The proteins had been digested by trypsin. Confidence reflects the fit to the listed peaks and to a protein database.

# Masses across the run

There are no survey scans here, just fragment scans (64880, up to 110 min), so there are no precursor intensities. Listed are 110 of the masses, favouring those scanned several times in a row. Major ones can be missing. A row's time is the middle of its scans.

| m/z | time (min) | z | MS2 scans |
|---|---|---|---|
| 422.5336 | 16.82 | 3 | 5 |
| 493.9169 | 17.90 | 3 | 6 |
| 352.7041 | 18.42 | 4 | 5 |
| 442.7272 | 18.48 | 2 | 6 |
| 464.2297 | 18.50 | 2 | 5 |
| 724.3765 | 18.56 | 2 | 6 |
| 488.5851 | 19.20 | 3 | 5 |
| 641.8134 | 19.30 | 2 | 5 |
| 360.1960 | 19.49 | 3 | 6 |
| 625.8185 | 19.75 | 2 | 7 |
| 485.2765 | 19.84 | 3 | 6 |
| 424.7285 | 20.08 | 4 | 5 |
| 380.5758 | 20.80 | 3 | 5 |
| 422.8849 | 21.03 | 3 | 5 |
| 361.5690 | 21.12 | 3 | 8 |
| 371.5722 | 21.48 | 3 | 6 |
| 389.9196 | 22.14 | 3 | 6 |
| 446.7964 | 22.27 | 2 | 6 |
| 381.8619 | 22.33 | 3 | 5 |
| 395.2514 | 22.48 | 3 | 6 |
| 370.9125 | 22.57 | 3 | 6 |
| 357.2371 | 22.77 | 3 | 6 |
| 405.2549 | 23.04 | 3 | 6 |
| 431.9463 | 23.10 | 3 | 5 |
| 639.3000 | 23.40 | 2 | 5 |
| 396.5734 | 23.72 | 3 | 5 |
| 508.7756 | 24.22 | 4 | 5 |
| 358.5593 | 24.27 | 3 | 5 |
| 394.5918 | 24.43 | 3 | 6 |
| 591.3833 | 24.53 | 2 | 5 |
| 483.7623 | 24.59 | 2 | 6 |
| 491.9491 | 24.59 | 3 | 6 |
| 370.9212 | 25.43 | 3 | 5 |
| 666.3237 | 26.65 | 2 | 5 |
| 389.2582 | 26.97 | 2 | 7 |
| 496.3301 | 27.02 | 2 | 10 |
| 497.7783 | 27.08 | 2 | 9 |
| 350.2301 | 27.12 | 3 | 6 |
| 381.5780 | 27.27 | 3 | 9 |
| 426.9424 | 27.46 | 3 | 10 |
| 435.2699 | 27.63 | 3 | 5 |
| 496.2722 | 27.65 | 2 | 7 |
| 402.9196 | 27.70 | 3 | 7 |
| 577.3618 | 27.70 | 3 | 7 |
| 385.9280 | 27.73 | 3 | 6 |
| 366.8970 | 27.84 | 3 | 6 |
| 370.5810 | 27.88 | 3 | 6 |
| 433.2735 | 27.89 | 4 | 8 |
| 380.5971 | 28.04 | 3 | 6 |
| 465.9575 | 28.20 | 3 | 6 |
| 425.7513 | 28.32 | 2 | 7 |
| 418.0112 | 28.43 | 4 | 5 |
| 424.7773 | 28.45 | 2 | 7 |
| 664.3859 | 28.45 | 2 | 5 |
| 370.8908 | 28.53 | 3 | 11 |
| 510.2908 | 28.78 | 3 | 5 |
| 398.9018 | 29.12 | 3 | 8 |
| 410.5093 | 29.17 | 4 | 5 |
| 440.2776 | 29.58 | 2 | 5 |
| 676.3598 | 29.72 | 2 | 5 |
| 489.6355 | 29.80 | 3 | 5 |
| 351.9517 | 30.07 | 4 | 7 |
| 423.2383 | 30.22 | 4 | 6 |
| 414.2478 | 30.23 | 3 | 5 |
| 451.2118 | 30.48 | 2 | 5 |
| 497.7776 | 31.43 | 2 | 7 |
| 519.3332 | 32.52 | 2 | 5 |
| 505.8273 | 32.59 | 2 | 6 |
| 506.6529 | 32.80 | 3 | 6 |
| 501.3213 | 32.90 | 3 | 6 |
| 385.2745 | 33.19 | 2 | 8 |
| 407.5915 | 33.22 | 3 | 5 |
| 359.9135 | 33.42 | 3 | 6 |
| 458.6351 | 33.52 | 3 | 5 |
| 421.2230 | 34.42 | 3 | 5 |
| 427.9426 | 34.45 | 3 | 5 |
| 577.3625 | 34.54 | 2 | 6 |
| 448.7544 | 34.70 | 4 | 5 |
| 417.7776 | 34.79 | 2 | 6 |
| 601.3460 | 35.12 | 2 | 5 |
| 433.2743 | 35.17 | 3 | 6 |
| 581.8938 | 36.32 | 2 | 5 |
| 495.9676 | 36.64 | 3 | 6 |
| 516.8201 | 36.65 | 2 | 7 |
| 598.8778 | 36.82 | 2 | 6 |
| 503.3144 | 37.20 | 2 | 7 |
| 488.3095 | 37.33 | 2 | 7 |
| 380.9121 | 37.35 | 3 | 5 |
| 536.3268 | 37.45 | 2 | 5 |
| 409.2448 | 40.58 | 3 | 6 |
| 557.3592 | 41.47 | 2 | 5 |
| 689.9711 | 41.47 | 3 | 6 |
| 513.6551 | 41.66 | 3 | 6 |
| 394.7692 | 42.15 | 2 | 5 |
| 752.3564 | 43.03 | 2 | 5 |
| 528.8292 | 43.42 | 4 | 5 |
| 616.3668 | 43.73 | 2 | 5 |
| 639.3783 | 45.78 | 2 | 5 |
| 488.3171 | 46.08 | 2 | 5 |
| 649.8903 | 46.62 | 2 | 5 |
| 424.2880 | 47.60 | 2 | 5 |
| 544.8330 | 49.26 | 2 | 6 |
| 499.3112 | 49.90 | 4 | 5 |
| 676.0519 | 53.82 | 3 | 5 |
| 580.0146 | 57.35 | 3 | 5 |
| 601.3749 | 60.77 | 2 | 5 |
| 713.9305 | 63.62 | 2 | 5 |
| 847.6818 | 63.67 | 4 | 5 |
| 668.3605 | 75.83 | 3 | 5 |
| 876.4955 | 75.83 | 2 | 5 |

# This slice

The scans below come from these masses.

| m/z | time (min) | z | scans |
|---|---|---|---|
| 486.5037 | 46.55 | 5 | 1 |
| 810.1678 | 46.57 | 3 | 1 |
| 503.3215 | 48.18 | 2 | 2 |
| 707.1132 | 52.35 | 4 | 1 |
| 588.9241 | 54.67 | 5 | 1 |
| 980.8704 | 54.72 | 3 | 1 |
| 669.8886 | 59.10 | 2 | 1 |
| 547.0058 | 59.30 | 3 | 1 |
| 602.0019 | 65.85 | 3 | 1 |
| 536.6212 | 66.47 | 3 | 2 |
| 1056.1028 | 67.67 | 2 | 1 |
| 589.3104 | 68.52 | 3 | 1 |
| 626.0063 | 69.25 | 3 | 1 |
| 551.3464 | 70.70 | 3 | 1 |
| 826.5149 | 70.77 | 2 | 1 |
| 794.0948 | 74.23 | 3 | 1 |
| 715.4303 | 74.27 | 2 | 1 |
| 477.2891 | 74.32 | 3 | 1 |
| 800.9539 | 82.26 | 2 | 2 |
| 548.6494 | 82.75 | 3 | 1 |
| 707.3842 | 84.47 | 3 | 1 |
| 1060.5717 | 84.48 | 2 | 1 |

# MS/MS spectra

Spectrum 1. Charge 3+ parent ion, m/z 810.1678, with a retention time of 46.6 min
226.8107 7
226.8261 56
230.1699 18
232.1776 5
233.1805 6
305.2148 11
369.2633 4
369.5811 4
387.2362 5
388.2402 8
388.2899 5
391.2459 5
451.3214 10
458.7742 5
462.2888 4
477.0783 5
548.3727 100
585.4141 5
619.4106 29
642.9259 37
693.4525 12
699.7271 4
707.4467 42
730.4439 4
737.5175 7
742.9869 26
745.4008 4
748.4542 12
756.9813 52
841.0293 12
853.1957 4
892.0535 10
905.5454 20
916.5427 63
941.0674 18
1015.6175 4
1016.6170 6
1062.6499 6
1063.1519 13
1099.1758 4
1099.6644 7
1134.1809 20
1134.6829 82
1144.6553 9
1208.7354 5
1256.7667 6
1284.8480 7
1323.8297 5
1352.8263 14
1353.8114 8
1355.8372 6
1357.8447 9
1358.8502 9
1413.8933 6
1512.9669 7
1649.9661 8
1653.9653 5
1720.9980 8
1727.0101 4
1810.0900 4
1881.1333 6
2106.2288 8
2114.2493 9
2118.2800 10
Candidate sequences:
* [TMTpro]-K[TMTpro]K[TMTpro]DEVPAEAPK[TMTpro], confident, 99%
Ions assigned: 305.2148 intact tag | 369.2633 b1²⁺ | 451.3214 y1 | 458.7742 y6²⁺ | 548.3727 y2 | 585.4141 b2²⁺ | 619.4106 y3 | 642.9259 b3²⁺ | 707.4467 b4²⁺ | 730.4439 y4-H2O | 737.5175 b1 | 748.4542 y4 | 756.9813 b5²⁺ | 841.0293 b7²⁺ | 905.5454 b8²⁺ | 916.5427 y6 | 941.0674 b9²⁺ | 1015.6175 y7 | 1144.6553 y8 | 1284.8480 b3 | 1413.8933 b4 | 1512.9669 b5 | 1810.0900 b8 | 1881.1333 b9

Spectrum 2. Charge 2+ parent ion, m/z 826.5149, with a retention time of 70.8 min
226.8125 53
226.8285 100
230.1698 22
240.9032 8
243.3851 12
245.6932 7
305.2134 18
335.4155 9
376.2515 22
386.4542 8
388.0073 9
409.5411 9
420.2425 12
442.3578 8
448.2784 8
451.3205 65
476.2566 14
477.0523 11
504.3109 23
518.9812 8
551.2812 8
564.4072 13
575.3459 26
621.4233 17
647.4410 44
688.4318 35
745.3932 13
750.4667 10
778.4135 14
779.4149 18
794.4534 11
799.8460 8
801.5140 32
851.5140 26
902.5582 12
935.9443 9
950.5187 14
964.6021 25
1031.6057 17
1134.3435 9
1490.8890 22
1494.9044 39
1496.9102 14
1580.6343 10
Candidate sequences:
* [TMTpro]-AQAIITEGLK[TMTpro], confident, 99%
Ions assigned: 305.2134 intact tag | 376.2515 b1 | 451.3205 y1 | 504.3109 b2 | 564.4072 y2 | 575.3459 b3 | 621.4233 y3 | 688.4318 b4 | 750.4667 y4 | 801.5140 b5 | 851.5140 y5 | 902.5582 b6 | 964.6021 y6 | 1031.6057 b7

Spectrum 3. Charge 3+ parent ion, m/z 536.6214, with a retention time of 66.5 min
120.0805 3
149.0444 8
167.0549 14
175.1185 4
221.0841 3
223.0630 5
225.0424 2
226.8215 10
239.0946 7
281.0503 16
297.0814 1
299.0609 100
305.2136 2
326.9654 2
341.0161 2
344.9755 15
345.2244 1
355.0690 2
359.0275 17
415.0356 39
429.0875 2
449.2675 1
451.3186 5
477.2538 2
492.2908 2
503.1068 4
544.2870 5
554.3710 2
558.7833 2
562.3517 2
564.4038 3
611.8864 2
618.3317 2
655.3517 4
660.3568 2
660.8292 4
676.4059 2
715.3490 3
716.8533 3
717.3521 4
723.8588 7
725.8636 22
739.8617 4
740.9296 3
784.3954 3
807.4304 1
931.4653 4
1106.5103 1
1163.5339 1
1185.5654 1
Candidate sequences:
* [TMTpro]-TDRFEYFGLR, fairly confident, 90%
Ions assigned: 120.0805 imm(F) | 175.1185 y1 | 305.2136 intact tag | 345.2244 y3 | 477.2538 b5²⁺ | 492.2908 y4 | 544.2870 y8²⁺ | 558.7833 b6²⁺ | 655.3517 y5 | 660.3568 b3-NH3 | 660.8292 b8²⁺ | 784.3954 y6 | 807.4304 b4-NH3 | 931.4653 y7 | 1185.5654 y9-NH3

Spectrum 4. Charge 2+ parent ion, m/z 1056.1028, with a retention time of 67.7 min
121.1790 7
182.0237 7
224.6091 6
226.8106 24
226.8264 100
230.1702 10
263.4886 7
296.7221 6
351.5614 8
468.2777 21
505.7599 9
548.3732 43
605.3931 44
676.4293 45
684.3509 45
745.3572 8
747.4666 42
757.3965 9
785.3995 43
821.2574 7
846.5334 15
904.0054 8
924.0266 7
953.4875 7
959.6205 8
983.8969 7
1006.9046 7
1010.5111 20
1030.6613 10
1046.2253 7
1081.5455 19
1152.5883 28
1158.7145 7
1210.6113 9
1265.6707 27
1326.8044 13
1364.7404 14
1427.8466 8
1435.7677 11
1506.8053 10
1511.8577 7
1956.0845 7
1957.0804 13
Candidate sequences:
* [TMTpro]-YTDTPAGAALVAAGPK[TMTpro], confident, 99%
Ions assigned: 468.2777 b1 | 548.3732 y2 | 605.3931 y3 | 676.4293 y4 | 684.3509 b3 | 747.4666 y5 | 785.3995 b4 | 846.5334 y6 | 953.4875 b6 | 959.6205 y7 | 1010.5111 b7 | 1030.6613 y8 | 1081.5455 b8 | 1152.5883 b9 | 1158.7145 y10 | 1265.6707 b10 | 1326.8044 y12 | 1364.7404 b11 | 1427.8466 y13 | 1435.7677 b12 | 1506.8053 b13

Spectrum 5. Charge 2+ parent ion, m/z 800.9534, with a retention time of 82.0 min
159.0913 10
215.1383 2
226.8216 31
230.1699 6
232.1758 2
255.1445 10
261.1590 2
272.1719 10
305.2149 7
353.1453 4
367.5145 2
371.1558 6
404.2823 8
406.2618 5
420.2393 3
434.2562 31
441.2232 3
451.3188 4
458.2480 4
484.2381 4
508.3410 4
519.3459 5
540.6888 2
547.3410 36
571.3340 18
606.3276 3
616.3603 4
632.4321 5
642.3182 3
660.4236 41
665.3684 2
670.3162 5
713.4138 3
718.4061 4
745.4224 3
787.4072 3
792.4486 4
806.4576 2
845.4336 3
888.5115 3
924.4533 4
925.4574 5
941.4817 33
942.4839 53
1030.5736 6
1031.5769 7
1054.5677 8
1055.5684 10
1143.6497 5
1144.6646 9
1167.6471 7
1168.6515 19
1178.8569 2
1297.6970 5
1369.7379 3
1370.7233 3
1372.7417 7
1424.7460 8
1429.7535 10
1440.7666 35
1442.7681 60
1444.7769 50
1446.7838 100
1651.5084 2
Candidate sequences:
* [TMTpro]-ELIPGSELWPR, confident, 99%
Ions assigned: 159.0913 imm(W) | 255.1445 y2-NH3 | 272.1719 y2 | 305.2149 intact tag | 371.1558 internal PGSE | 406.2618 a1 | 434.2562 b1 | 441.2232 y3-NH3 | 458.2480 y3 | 484.2381 internal PGSEL | 519.3459 a2 | 547.3410 b2 | 571.3340 y4 | 632.4321 a3 | 660.4236 b3 | 670.3162 internal PGSELW | 787.4072 y6 | 792.4486 p-NH3²⁺ | 924.4533 y8-NH3 | 941.4817 y8 | 1030.5736 b7 | 1031.5769 b7 M+1 | 1054.5677 y9 | 1143.6497 b8 | 1167.6471 y10

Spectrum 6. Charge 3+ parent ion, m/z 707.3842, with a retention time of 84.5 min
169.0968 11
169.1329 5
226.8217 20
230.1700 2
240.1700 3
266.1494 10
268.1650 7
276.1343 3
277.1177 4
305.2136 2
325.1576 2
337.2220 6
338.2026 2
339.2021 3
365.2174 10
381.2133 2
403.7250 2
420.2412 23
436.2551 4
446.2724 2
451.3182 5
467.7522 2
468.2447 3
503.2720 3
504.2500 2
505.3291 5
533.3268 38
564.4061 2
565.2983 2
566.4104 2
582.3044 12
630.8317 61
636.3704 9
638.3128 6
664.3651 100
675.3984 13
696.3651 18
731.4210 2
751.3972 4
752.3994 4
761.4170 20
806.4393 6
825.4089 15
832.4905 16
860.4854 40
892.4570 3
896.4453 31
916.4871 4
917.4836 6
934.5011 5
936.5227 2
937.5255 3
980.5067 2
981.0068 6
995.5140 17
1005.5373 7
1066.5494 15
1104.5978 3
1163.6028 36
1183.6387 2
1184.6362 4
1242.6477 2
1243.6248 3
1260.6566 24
Candidate sequences:
* [TMTpro]-DLMPVPPAVAEYSTGLR, confident, 99%
Ions assigned: 169.0968 internal PA | 266.1494 internal PPA | 268.1650 internal PAV | 305.2136 intact tag | 339.2021 internal PAVA | 365.2174 internal VPPA | 420.2412 b1 | 436.2551 internal PPAVA | 446.2724 y4 | 468.2447 internal PAVAE | 505.3291 a2 | 533.3268 b2 | 565.2983 internal PPAVAE | 582.3044 y11²⁺ | 630.8317 y12²⁺ | 636.3704 a3 | 664.3651 b3 | 696.3651 y6 | 761.4170 b4 | 825.4089 y7 | 832.4905 a5 | 860.4854 b5 | 896.4453 y8 | 995.5140 y9 | 1066.5494 y10 | 1163.6028 y11 | 1242.6477 y12-H2O | 1243.6248 y12-NH3 | 1260.6566 y12

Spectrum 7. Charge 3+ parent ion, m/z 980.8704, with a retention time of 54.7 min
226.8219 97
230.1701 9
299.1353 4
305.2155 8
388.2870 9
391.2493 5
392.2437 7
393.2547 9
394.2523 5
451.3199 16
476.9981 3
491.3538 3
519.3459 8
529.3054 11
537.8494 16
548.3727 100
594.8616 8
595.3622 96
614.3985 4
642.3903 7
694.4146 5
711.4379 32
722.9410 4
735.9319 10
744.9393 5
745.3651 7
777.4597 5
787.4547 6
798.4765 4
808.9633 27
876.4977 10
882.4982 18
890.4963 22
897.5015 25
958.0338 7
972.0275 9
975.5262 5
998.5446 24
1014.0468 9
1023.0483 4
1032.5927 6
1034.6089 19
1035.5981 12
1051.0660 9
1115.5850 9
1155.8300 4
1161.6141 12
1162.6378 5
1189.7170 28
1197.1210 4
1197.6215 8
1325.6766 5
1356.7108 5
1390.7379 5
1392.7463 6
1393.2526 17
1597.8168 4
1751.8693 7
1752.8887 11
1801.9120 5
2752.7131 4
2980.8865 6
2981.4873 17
Candidate sequences:
* [TMTpro]-SHLK[TMTpro]DPTTQYYTGEYPK[TMTpro], confident, 99%
Ions assigned: 305.2155 intact tag | 392.2437 b1 | 451.3199 y1 | 529.3054 b2 | 537.8494 b4²⁺ | 548.3727 y2 | 595.3622 b5²⁺ | 614.3985 a3 | 642.3903 b3 | 694.4146 b7²⁺ | 711.4379 y3 | 735.9319 b8-H2O²⁺ | 744.9393 b8²⁺ | 798.4765 internal HLK[TMTpro]D | 808.9633 b9²⁺ | 890.4963 b10²⁺ | 897.5015 y5 | 972.0275 b11²⁺ | 998.5446 y6 | 1014.0468 b12-NH3²⁺ | 1051.0660 b13²⁺ | 1115.5850 b14²⁺ | 1161.6141 y7 | 1189.7170 b5 | 1197.1210 b15²⁺ | 1197.6215 b15²⁺ M+1 | 1751.8693 y12

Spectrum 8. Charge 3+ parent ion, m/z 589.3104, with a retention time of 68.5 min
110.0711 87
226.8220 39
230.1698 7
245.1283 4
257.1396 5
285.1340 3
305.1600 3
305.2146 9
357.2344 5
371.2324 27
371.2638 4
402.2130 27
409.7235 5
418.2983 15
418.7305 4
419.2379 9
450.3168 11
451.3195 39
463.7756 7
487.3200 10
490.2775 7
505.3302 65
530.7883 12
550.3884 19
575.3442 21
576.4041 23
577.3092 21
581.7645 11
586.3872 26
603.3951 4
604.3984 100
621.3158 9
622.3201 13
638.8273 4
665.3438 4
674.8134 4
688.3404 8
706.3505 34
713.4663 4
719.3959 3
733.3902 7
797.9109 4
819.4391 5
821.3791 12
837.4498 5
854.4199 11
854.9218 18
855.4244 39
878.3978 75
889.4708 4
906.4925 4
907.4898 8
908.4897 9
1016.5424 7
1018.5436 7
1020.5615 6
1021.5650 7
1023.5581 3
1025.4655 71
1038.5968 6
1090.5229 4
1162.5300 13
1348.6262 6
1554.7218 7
Candidate sequences:
* [TMTpro]-LSVHFGDESAPFR, confident, 98%
Ions assigned: 110.0711 imm(H) | 245.1283 internal PF | 257.1396 internal HF-CO | 285.1340 internal HF | 305.1600 y2-NH3 | 305.2146 intact tag | 371.2324 b4²⁺ | 402.2130 y3-NH3 | 418.2983 b1 | 419.2379 y3 | 487.3200 b2-H2O | 490.2775 y4 | 505.3302 b2 | 530.7883 b7²⁺ | 576.4041 a3 | 577.3092 y5 | 581.7645 y10²⁺ | 586.3872 b3-H2O | 604.3984 b3 | 638.8273 b9²⁺ | 665.3438 b10-H2O²⁺ | 674.8134 y12²⁺ | 688.3404 y6-H2O | 706.3505 y6 | 821.3791 y7 | 878.3978 y8 | 1025.4655 y9 | 1162.5300 y10 | 1348.6262 y12

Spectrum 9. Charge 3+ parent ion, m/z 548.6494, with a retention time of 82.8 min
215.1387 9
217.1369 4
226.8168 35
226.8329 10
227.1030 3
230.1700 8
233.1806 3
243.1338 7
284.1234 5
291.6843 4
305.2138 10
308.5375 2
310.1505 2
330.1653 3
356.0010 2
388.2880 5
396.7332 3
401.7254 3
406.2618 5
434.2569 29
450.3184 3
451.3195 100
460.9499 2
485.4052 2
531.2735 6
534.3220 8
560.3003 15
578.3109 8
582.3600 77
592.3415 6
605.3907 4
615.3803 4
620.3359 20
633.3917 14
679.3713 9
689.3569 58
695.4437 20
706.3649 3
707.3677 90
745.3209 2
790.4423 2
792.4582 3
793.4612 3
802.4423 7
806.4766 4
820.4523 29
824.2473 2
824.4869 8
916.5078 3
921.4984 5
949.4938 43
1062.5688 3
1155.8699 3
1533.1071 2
Candidate sequences:
* [TMTpro]-EWSIELMK[TMTpro], confident, 99%
Ions assigned: 215.1387 internal IE-CO | 243.1338 internal IE | 291.6843 y2²⁺ | 305.2138 intact tag | 330.1653 internal SIE | 406.2618 a1 | 434.2569 b1 | 451.3195 y1 | 582.3600 y2 | 592.3415 a2 | 620.3359 b2 | 679.3713 a3 | 689.3569 b3-H2O | 695.4437 y3 | 707.3677 b3 | 792.4582 a4 | 802.4423 b4-H2O | 806.4766 y4-H2O | 820.4523 b4 | 824.4869 y4 | 921.4984 a5 | 949.4938 b5 | 1062.5688 b6

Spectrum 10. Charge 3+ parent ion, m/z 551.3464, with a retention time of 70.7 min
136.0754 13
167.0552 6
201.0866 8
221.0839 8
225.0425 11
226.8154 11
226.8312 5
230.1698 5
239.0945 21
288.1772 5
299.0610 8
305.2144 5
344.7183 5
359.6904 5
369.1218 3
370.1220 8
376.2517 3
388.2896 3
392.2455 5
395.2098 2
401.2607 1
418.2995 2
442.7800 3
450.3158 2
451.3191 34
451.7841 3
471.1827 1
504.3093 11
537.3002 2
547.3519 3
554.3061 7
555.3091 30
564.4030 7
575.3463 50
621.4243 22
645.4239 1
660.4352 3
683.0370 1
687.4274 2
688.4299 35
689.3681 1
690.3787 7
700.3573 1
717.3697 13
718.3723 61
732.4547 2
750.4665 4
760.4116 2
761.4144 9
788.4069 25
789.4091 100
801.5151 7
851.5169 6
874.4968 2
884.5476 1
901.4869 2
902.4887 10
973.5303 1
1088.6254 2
Same neutral mass as scan 2, in a different charge state and at about the same time. Recurring here: scan 2's b3, b4, b5, y1, y2, y3, y4 and y5.
Candidate sequences:
* [TMTpro]-AQAIITEGLK[TMTpro], confident, 99%
Ions assigned: 305.2144 intact tag | 376.2517 b1 | 451.3191 y1 | 504.3093 b2 | 547.3519 a3 | 564.4030 y2 | 575.3463 b3 | 621.4243 y3 | 660.4352 a4 | 688.4299 b4 | 732.4547 y4-H2O | 750.4665 y4 | 801.5151 b5 | 851.5169 y5 | 884.5476 b6-H2O | 1088.6254 b8

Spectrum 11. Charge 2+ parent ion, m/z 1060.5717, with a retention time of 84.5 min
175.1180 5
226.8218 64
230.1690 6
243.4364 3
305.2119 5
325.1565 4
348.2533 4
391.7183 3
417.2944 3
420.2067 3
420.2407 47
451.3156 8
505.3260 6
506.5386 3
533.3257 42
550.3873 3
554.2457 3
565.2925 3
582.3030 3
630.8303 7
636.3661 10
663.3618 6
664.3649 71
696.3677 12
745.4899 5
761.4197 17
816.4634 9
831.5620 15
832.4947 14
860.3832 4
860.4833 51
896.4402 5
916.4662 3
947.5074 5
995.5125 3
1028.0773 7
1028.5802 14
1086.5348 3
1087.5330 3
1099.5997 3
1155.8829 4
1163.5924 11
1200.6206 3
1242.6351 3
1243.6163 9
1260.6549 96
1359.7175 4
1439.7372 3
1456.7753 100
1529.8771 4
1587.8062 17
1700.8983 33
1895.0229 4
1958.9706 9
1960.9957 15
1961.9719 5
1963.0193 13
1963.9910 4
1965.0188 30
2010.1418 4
The same neutral mass as scan 6, in a different charge state and at about the same time. Recurring here: scan 6's b5, y6, y8, y9, y11, y11²⁺, y12 and y12²⁺.
Candidate sequences:
* [TMTpro]-DLMPVPPAVAEYSTGLR, confident, 99%
Ions assigned: 175.1180 y1 | 305.2119 intact tag | 420.2407 b1 | 505.3260 a2 | 533.3257 b2 | 565.2925 internal PPAVAE | 582.3030 y11²⁺ | 630.8303 y12²⁺ | 636.3661 a3 | 664.3649 b3 | 696.3677 y6 | 761.4197 b4 | 832.4947 a5 | 860.4833 b5 | 896.4402 y8 | 995.5125 y9 | 1163.5924 y11 | 1242.6351 y12-H2O | 1243.6163 y12-NH3 | 1260.6549 y12 | 1359.7175 y13 | 1439.7372 y14-NH3 | 1456.7753 y14 | 1587.8062 y15 | 1700.8983 y16

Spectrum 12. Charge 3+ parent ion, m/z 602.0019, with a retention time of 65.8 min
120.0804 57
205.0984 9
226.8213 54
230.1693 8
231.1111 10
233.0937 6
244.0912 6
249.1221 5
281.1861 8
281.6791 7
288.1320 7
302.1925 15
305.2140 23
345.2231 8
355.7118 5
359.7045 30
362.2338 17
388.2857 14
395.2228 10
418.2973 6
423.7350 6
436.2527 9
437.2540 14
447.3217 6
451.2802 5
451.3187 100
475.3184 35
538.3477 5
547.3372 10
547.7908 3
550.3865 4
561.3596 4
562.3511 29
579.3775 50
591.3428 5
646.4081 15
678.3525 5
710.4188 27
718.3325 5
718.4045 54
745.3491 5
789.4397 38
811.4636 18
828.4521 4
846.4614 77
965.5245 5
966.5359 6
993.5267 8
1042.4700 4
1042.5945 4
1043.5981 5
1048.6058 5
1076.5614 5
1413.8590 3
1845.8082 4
Candidate sequences:
* [TMTpro]-GLQDAGFTMQK[TMTpro], confident, 99%
Ions assigned: 120.0804 imm(F) | 205.0984 internal GF | 231.1111 internal FT-H2O | 233.0937 internal TM | 244.0912 internal QD | 249.1221 internal FT | 281.6791 y2-NH3²⁺ | 305.2140 intact tag | 355.7118 y3²⁺ | 362.2338 b1 | 447.3217 a2 | 451.3187 y1 | 475.3184 b2 | 562.3511 y2-NH3 | 579.3775 y2 | 710.4188 y3 | 718.4045 b4 | 789.4397 b5 | 811.4636 y4 | 828.4521 b6-H2O | 846.4614 b6 | 993.5267 b7 | 1076.5614 b8-H2O

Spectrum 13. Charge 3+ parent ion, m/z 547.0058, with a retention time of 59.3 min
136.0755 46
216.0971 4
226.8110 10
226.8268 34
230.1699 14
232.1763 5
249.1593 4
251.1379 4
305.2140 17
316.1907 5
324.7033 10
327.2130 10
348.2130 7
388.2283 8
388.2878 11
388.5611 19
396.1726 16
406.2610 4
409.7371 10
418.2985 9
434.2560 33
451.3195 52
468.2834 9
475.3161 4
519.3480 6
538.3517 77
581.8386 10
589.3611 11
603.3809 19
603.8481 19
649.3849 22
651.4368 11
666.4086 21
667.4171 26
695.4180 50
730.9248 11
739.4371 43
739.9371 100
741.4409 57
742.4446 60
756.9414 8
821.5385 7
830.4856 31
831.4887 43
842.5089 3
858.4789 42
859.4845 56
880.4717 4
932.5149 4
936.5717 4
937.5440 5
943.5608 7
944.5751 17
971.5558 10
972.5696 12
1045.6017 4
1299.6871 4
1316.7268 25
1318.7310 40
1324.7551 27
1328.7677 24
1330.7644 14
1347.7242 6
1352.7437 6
Candidate sequences:
* [TMTpro]-ELRDGLLSK[TMTpro], confident, 99%
Ions assigned: 305.2140 intact tag | 406.2610 a1 | 409.7371 b4²⁺ | 434.2560 b1 | 451.3195 y1 | 519.3480 a2 | 538.3517 y2 | 603.3809 y8²⁺ | 651.4368 y3 | 821.5385 y5 | 936.5717 y6 | 971.5558 b6-NH3

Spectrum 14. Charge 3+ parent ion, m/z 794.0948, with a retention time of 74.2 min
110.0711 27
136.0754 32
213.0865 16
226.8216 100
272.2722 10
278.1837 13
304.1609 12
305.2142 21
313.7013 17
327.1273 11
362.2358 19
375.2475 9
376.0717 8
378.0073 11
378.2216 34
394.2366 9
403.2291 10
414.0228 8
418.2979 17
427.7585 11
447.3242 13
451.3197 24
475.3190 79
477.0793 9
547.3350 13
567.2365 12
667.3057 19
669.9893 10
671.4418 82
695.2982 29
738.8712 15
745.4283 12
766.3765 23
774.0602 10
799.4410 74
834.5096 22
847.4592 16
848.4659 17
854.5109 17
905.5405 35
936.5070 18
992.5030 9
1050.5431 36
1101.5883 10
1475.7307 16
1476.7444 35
Candidate sequences:
* [TMTpro]-GIPVYAPDNVNHPLWVER, confident, 99%
Ions assigned: 110.0711 imm(H) | 136.0754 imm(Y) | 213.0865 internal PD | 304.1609 y2 | 305.2142 intact tag | 327.1273 internal PDN | 362.2358 b1 | 403.2291 y3 | 447.3242 a2 | 475.3190 b2 | 671.4418 b4 | 799.4410 y6 | 834.5096 b5 | 905.5405 b6 | 936.5070 y7 | 1050.5431 y8 | 1475.7307 y12

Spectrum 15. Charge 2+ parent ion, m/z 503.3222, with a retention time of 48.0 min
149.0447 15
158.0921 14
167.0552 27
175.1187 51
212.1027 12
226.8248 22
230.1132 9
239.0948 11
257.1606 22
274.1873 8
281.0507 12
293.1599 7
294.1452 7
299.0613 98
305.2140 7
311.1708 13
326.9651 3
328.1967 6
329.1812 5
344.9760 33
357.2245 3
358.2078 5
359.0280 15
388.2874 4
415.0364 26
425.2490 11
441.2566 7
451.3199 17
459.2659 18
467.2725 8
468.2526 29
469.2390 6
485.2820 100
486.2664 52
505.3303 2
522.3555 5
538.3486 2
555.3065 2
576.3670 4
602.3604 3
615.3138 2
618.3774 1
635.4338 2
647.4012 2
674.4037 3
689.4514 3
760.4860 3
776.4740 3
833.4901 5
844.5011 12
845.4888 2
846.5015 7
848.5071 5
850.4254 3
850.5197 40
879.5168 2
Candidate sequences:
* [TMTpro]-VTALAAR, leaning, 75%
Ions assigned: 158.0921 y1-NH3 | 175.1187 y1 | 305.2140 intact tag | 505.3303 b2 | 576.3670 b3 | 602.3604 y6 | 689.4514 b4 | 760.4860 b5

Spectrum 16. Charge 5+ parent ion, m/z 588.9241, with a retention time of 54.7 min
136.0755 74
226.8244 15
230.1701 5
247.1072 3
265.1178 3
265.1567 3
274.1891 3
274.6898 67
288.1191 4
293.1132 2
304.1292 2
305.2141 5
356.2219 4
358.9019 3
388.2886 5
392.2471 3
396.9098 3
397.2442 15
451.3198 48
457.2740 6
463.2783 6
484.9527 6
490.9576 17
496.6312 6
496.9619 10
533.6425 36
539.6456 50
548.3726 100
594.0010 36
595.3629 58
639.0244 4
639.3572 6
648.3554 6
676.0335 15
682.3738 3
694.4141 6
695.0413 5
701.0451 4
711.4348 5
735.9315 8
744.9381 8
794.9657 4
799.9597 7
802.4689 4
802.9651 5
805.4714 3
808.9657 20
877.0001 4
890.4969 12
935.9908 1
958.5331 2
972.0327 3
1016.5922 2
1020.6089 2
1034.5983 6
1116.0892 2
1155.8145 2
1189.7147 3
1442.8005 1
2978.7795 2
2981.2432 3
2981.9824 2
Same neutral mass as scan 7, in a different charge state and at about the same time. Recurring here: that scan's b7²⁺, b8²⁺, b9²⁺, b10²⁺, b11²⁺, y1, y2 and y3.
Candidate sequences:
* [TMTpro]-SHLK[TMTpro]DPTTQYYTGEYPK[TMTpro], confident, 99%
Ions assigned: 136.0755 imm(Y) | 247.1072 internal YT-H2O | 265.1178 internal YT | 265.1567 b2²⁺ | 274.6898 y2²⁺ | 288.1191 internal TGE | 293.1132 internal EY | 305.2141 intact tag | 356.2219 y3²⁺ | 358.9019 b4³⁺ | 392.2471 b1 | 397.2442 b5³⁺ | 451.3198 y1 | 463.2783 b7³⁺ | 496.9619 b8³⁺ | 539.6456 b9³⁺ | 548.3726 y2 | 594.0010 b10³⁺ | 595.3629 b5²⁺ | 648.3554 b11³⁺ | 694.4141 b7²⁺ | 701.0451 b13³⁺ | 711.4348 y3 | 735.9315 b8-H2O²⁺ | 744.9381 b8²⁺ | 799.9597 b9-H2O²⁺ | 808.9657 b9²⁺ | 890.4969 b10²⁺ | 972.0327 b11²⁺ | 1189.7147 b5

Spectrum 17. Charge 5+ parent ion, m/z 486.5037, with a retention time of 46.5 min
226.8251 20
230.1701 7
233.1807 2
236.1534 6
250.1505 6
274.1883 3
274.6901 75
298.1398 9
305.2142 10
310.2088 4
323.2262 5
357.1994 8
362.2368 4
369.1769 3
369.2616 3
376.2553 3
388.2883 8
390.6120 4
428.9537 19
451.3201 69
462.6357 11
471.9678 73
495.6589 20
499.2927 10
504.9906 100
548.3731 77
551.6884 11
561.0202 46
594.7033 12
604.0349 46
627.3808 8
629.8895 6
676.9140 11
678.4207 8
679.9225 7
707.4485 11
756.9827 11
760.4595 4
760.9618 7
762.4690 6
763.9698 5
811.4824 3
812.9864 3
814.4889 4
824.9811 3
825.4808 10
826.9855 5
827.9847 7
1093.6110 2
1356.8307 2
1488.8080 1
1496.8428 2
Same neutral mass as scan 1, in a different charge state and at about the same time. The peaks in common include scan 1's b1²⁺, b4²⁺, b5²⁺, y1 and y2.
Candidate sequences:
* [TMTpro]-K[TMTpro]K[TMTpro]DEVPAEAPK[TMTpro], confident, 99%
Ions assigned: 274.6901 y2²⁺ | 298.1398 internal PAE | 305.2142 intact tag | 310.2088 y3²⁺ | 369.1769 internal PAEA | 369.2616 b1²⁺ | 390.6120 b2³⁺ | 428.9537 b3³⁺ | 451.3201 y1 | 471.9678 b4³⁺ | 504.9906 b5³⁺ | 548.3731 y2 | 561.0202 b7³⁺ | 604.0349 b8³⁺ | 707.4485 b4²⁺ | 756.9827 b5²⁺

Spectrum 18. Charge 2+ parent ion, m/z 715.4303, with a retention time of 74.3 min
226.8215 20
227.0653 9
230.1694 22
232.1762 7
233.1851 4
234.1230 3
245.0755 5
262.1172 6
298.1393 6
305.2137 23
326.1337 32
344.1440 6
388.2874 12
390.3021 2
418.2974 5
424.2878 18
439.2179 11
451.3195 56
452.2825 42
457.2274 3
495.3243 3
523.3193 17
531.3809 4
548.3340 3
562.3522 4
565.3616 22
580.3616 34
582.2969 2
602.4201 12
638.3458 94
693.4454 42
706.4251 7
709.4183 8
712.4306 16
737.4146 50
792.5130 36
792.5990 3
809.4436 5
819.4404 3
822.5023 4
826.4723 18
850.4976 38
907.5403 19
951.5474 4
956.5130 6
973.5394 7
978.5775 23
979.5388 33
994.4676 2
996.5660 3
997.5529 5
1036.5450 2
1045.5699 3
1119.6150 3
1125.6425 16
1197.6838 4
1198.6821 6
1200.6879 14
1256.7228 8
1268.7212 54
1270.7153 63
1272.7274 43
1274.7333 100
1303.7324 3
Candidate sequences:
* [TMTpro]-FADVLEK[TMTpro], confident, 99%
Ions assigned: 305.2137 intact tag | 424.2878 a1 | 451.3195 y1 | 452.2825 b1 | 457.2274 internal DVLE | 495.3243 a2 | 523.3193 b2 | 562.3522 y2-H2O | 580.3616 y2 | 638.3458 b3 | 693.4454 y3 | 706.4251 p-H2O²⁺ | 709.4183 a4 | 737.4146 b4 | 792.5130 y4 | 822.5023 a5 | 850.4976 b5 | 907.5403 y5 | 951.5474 a6 | 978.5775 y6 | 979.5388 b6

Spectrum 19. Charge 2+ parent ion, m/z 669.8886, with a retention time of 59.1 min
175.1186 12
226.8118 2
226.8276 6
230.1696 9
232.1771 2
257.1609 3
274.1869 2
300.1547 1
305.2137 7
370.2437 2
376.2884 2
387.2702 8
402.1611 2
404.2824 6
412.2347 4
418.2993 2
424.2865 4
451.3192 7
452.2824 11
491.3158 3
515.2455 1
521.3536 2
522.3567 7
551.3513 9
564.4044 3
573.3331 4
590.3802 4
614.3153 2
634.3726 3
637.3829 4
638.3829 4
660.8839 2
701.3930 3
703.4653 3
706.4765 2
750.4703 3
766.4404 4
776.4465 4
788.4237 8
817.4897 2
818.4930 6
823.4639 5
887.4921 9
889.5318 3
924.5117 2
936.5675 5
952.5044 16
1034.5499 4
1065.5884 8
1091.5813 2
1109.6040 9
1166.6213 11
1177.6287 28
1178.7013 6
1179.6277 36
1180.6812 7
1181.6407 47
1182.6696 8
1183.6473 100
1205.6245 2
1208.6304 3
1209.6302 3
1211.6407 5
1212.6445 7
Candidate sequences:
* [TMTpro]-FVSQGELVR, confident, 99%
Ions assigned: 175.1186 y1 | 257.1609 y2-NH3 | 274.1869 y2 | 300.1547 internal GEL | 305.2137 intact tag | 370.2437 y3-NH3 | 387.2702 y3 | 402.1611 internal SQGE | 424.2865 a1 | 452.2824 b1 | 551.3513 b2 | 573.3331 y5 | 638.3829 b3 | 660.8839 p-H2O²⁺ | 701.3930 y6 | 766.4404 b4 | 788.4237 y7 | 823.4639 b5 | 887.4921 y8 | 924.5117 a6 | 952.5044 b6 | 1065.5884 b7
Apparently also in the isolation window: [TMTpro]-VSVIDAK[TMTpro], 2+, precursor 670.42. Ions: 451.3192 y1 | 491.3158 b2 | 522.3567 y2 | 590.3802 b3 | 637.3829 y3 | 703.4653 b4 | 750.4703 y4 | 818.4930 b5 | 889.5318 b6 | 936.5675 y6

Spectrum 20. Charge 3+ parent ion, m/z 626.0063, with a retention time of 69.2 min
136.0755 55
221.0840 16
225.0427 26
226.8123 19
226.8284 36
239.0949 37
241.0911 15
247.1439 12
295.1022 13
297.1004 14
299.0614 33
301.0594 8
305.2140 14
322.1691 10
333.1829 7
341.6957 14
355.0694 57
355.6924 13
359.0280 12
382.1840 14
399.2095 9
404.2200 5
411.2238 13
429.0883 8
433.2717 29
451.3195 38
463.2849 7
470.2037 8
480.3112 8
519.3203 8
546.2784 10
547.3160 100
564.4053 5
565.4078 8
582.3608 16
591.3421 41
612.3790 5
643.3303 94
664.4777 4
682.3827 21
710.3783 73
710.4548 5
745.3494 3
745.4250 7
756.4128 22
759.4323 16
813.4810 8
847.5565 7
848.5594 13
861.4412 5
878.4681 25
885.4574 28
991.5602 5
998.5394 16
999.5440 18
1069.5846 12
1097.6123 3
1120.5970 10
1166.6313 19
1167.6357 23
Candidate sequences:
* [TMTpro]-QNYPALEIPFHSR, confident, 99%
Ions assigned: 136.0755 imm(Y) | 305.2140 intact tag | 322.1691 y5²⁺ | 382.1840 y3-NH3 | 399.2095 y3 | 411.2238 internal PALE | 433.2717 b1 | 519.3203 a2 | 546.2784 y4 | 547.3160 b2 | 643.3303 y5 | 682.3827 a3 | 710.3783 b3 | 756.4128 y6 | 861.4412 b5-NH3 | 878.4681 b5 | 885.4574 y7 | 991.5602 b6 | 998.5394 y8 | 999.5440 y8 M+1 | 1069.5846 y9 | 1120.5970 b7 | 1166.6313 y10 | 1167.6357 y10 M+1

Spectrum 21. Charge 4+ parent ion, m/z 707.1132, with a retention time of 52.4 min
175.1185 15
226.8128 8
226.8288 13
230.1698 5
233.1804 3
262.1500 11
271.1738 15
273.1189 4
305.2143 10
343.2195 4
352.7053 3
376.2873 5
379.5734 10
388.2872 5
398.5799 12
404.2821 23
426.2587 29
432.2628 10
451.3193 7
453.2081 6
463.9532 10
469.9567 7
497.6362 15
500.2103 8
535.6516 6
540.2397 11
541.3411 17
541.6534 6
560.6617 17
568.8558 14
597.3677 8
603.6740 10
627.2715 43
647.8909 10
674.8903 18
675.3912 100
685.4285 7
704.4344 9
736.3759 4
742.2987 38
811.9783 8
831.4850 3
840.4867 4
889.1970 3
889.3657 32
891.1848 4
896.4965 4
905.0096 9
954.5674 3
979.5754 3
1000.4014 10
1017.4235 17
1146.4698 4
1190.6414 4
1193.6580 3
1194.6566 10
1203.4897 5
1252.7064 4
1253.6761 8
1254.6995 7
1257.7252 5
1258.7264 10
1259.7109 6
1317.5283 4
Candidate sequences:
* [TMTpro]-VHYK[TMTpro]GTLTNGEQFDSSYDR, confident, 99%
Ions assigned: 175.1185 y1 | 271.1738 b2²⁺ | 273.1189 y2-NH3 | 305.2143 intact tag | 352.7053 b3²⁺ | 376.2873 a1 | 379.5734 b4³⁺ | 398.5799 b5³⁺ | 404.2821 b1 | 432.2628 b6³⁺ | 453.2081 y3 | 469.9567 b7³⁺ | 500.2103 y8-H2O²⁺ | 540.2397 y4 | 541.3411 b2 | 541.6534 b9³⁺ | 560.6617 b10³⁺ | 568.8558 b4²⁺ | 597.3677 b5²⁺ | 603.6740 b11³⁺ | 627.2715 y5 | 647.8909 b6²⁺ | 704.4344 b7²⁺ | 742.2987 y6 | 811.9783 b9²⁺ | 831.4850 b10-H2O²⁺ | 840.4867 b10²⁺ | 889.3657 y7 | 896.4965 b11-NH3²⁺ | 905.0096 b11²⁺ | 1000.4014 y8-NH3 | 1017.4235 y8 | 1146.4698 y9 | 1203.4897 y10 | 1317.5283 y11

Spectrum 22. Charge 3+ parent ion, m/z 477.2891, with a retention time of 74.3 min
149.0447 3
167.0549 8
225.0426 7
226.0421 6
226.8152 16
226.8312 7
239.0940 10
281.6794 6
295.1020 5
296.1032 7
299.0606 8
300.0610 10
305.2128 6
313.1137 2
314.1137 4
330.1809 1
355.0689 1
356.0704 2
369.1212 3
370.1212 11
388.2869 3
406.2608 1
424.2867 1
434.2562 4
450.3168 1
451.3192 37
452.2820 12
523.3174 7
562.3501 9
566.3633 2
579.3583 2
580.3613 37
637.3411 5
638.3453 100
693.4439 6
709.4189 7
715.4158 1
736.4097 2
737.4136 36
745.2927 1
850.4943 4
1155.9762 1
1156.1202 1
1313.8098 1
Same neutral mass as scan 18, at another charge and at about the same time. Shared peaks include that scan's b1, b2, b3, b4, b5, y1, y2 and y3.
Candidate sequences:
* [TMTpro]-FADVLEK[TMTpro], confident, 99%
Ions assigned: 281.6794 y2-H2O²⁺ | 305.2128 intact tag | 424.2867 a1 | 451.3192 y1 | 452.2820 b1 | 523.3174 b2 | 562.3501 y2-H2O | 580.3613 y2 | 638.3453 b3 | 693.4439 y3 | 709.4189 a4 | 737.4136 b4 | 850.4943 b5

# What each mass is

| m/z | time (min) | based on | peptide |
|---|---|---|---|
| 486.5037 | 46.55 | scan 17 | [TMTpro]-K[TMTpro]K[TMTpro]DEVPAEAPK[TMTpro] |
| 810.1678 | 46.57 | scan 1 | [TMTpro]-K[TMTpro]K[TMTpro]DEVPAEAPK[TMTpro] |
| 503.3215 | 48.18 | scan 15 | [TMTpro]-VTALAAR (uncertain) |
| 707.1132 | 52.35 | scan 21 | [TMTpro]-VHYK[TMTpro]GTLTNGEQFDSSYDR |
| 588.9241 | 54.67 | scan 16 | [TMTpro]-SHLK[TMTpro]DPTTQYYTGEYPK[TMTpro] |
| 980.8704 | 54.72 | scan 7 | [TMTpro]-SHLK[TMTpro]DPTTQYYTGEYPK[TMTpro] |
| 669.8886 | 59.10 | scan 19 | [TMTpro]-FVSQGELVR |
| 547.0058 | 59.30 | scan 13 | [TMTpro]-ELRDGLLSK[TMTpro] |
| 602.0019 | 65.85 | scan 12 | [TMTpro]-GLQDAGFTMQK[TMTpro] |
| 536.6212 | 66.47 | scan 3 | [TMTpro]-TDRFEYFGLR |
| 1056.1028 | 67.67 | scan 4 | [TMTpro]-YTDTPAGAALVAAGPK[TMTpro] |
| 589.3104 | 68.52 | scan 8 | [TMTpro]-LSVHFGDESAPFR |
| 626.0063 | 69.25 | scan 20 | [TMTpro]-QNYPALEIPFHSR |
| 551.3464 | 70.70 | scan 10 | [TMTpro]-AQAIITEGLK[TMTpro] |
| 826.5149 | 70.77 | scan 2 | [TMTpro]-AQAIITEGLK[TMTpro] |
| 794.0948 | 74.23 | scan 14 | [TMTpro]-GIPVYAPDNVNHPLWVER |
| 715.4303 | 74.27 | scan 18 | [TMTpro]-FADVLEK[TMTpro] |
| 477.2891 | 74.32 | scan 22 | [TMTpro]-FADVLEK[TMTpro] |
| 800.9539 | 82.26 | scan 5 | [TMTpro]-ELIPGSELWPR |
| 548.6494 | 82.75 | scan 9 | [TMTpro]-EWSIELMK[TMTpro] |
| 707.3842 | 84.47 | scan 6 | [TMTpro]-DLMPVPPAVAEYSTGLR |
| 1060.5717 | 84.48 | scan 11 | [TMTpro]-DLMPVPPAVAEYSTGLR |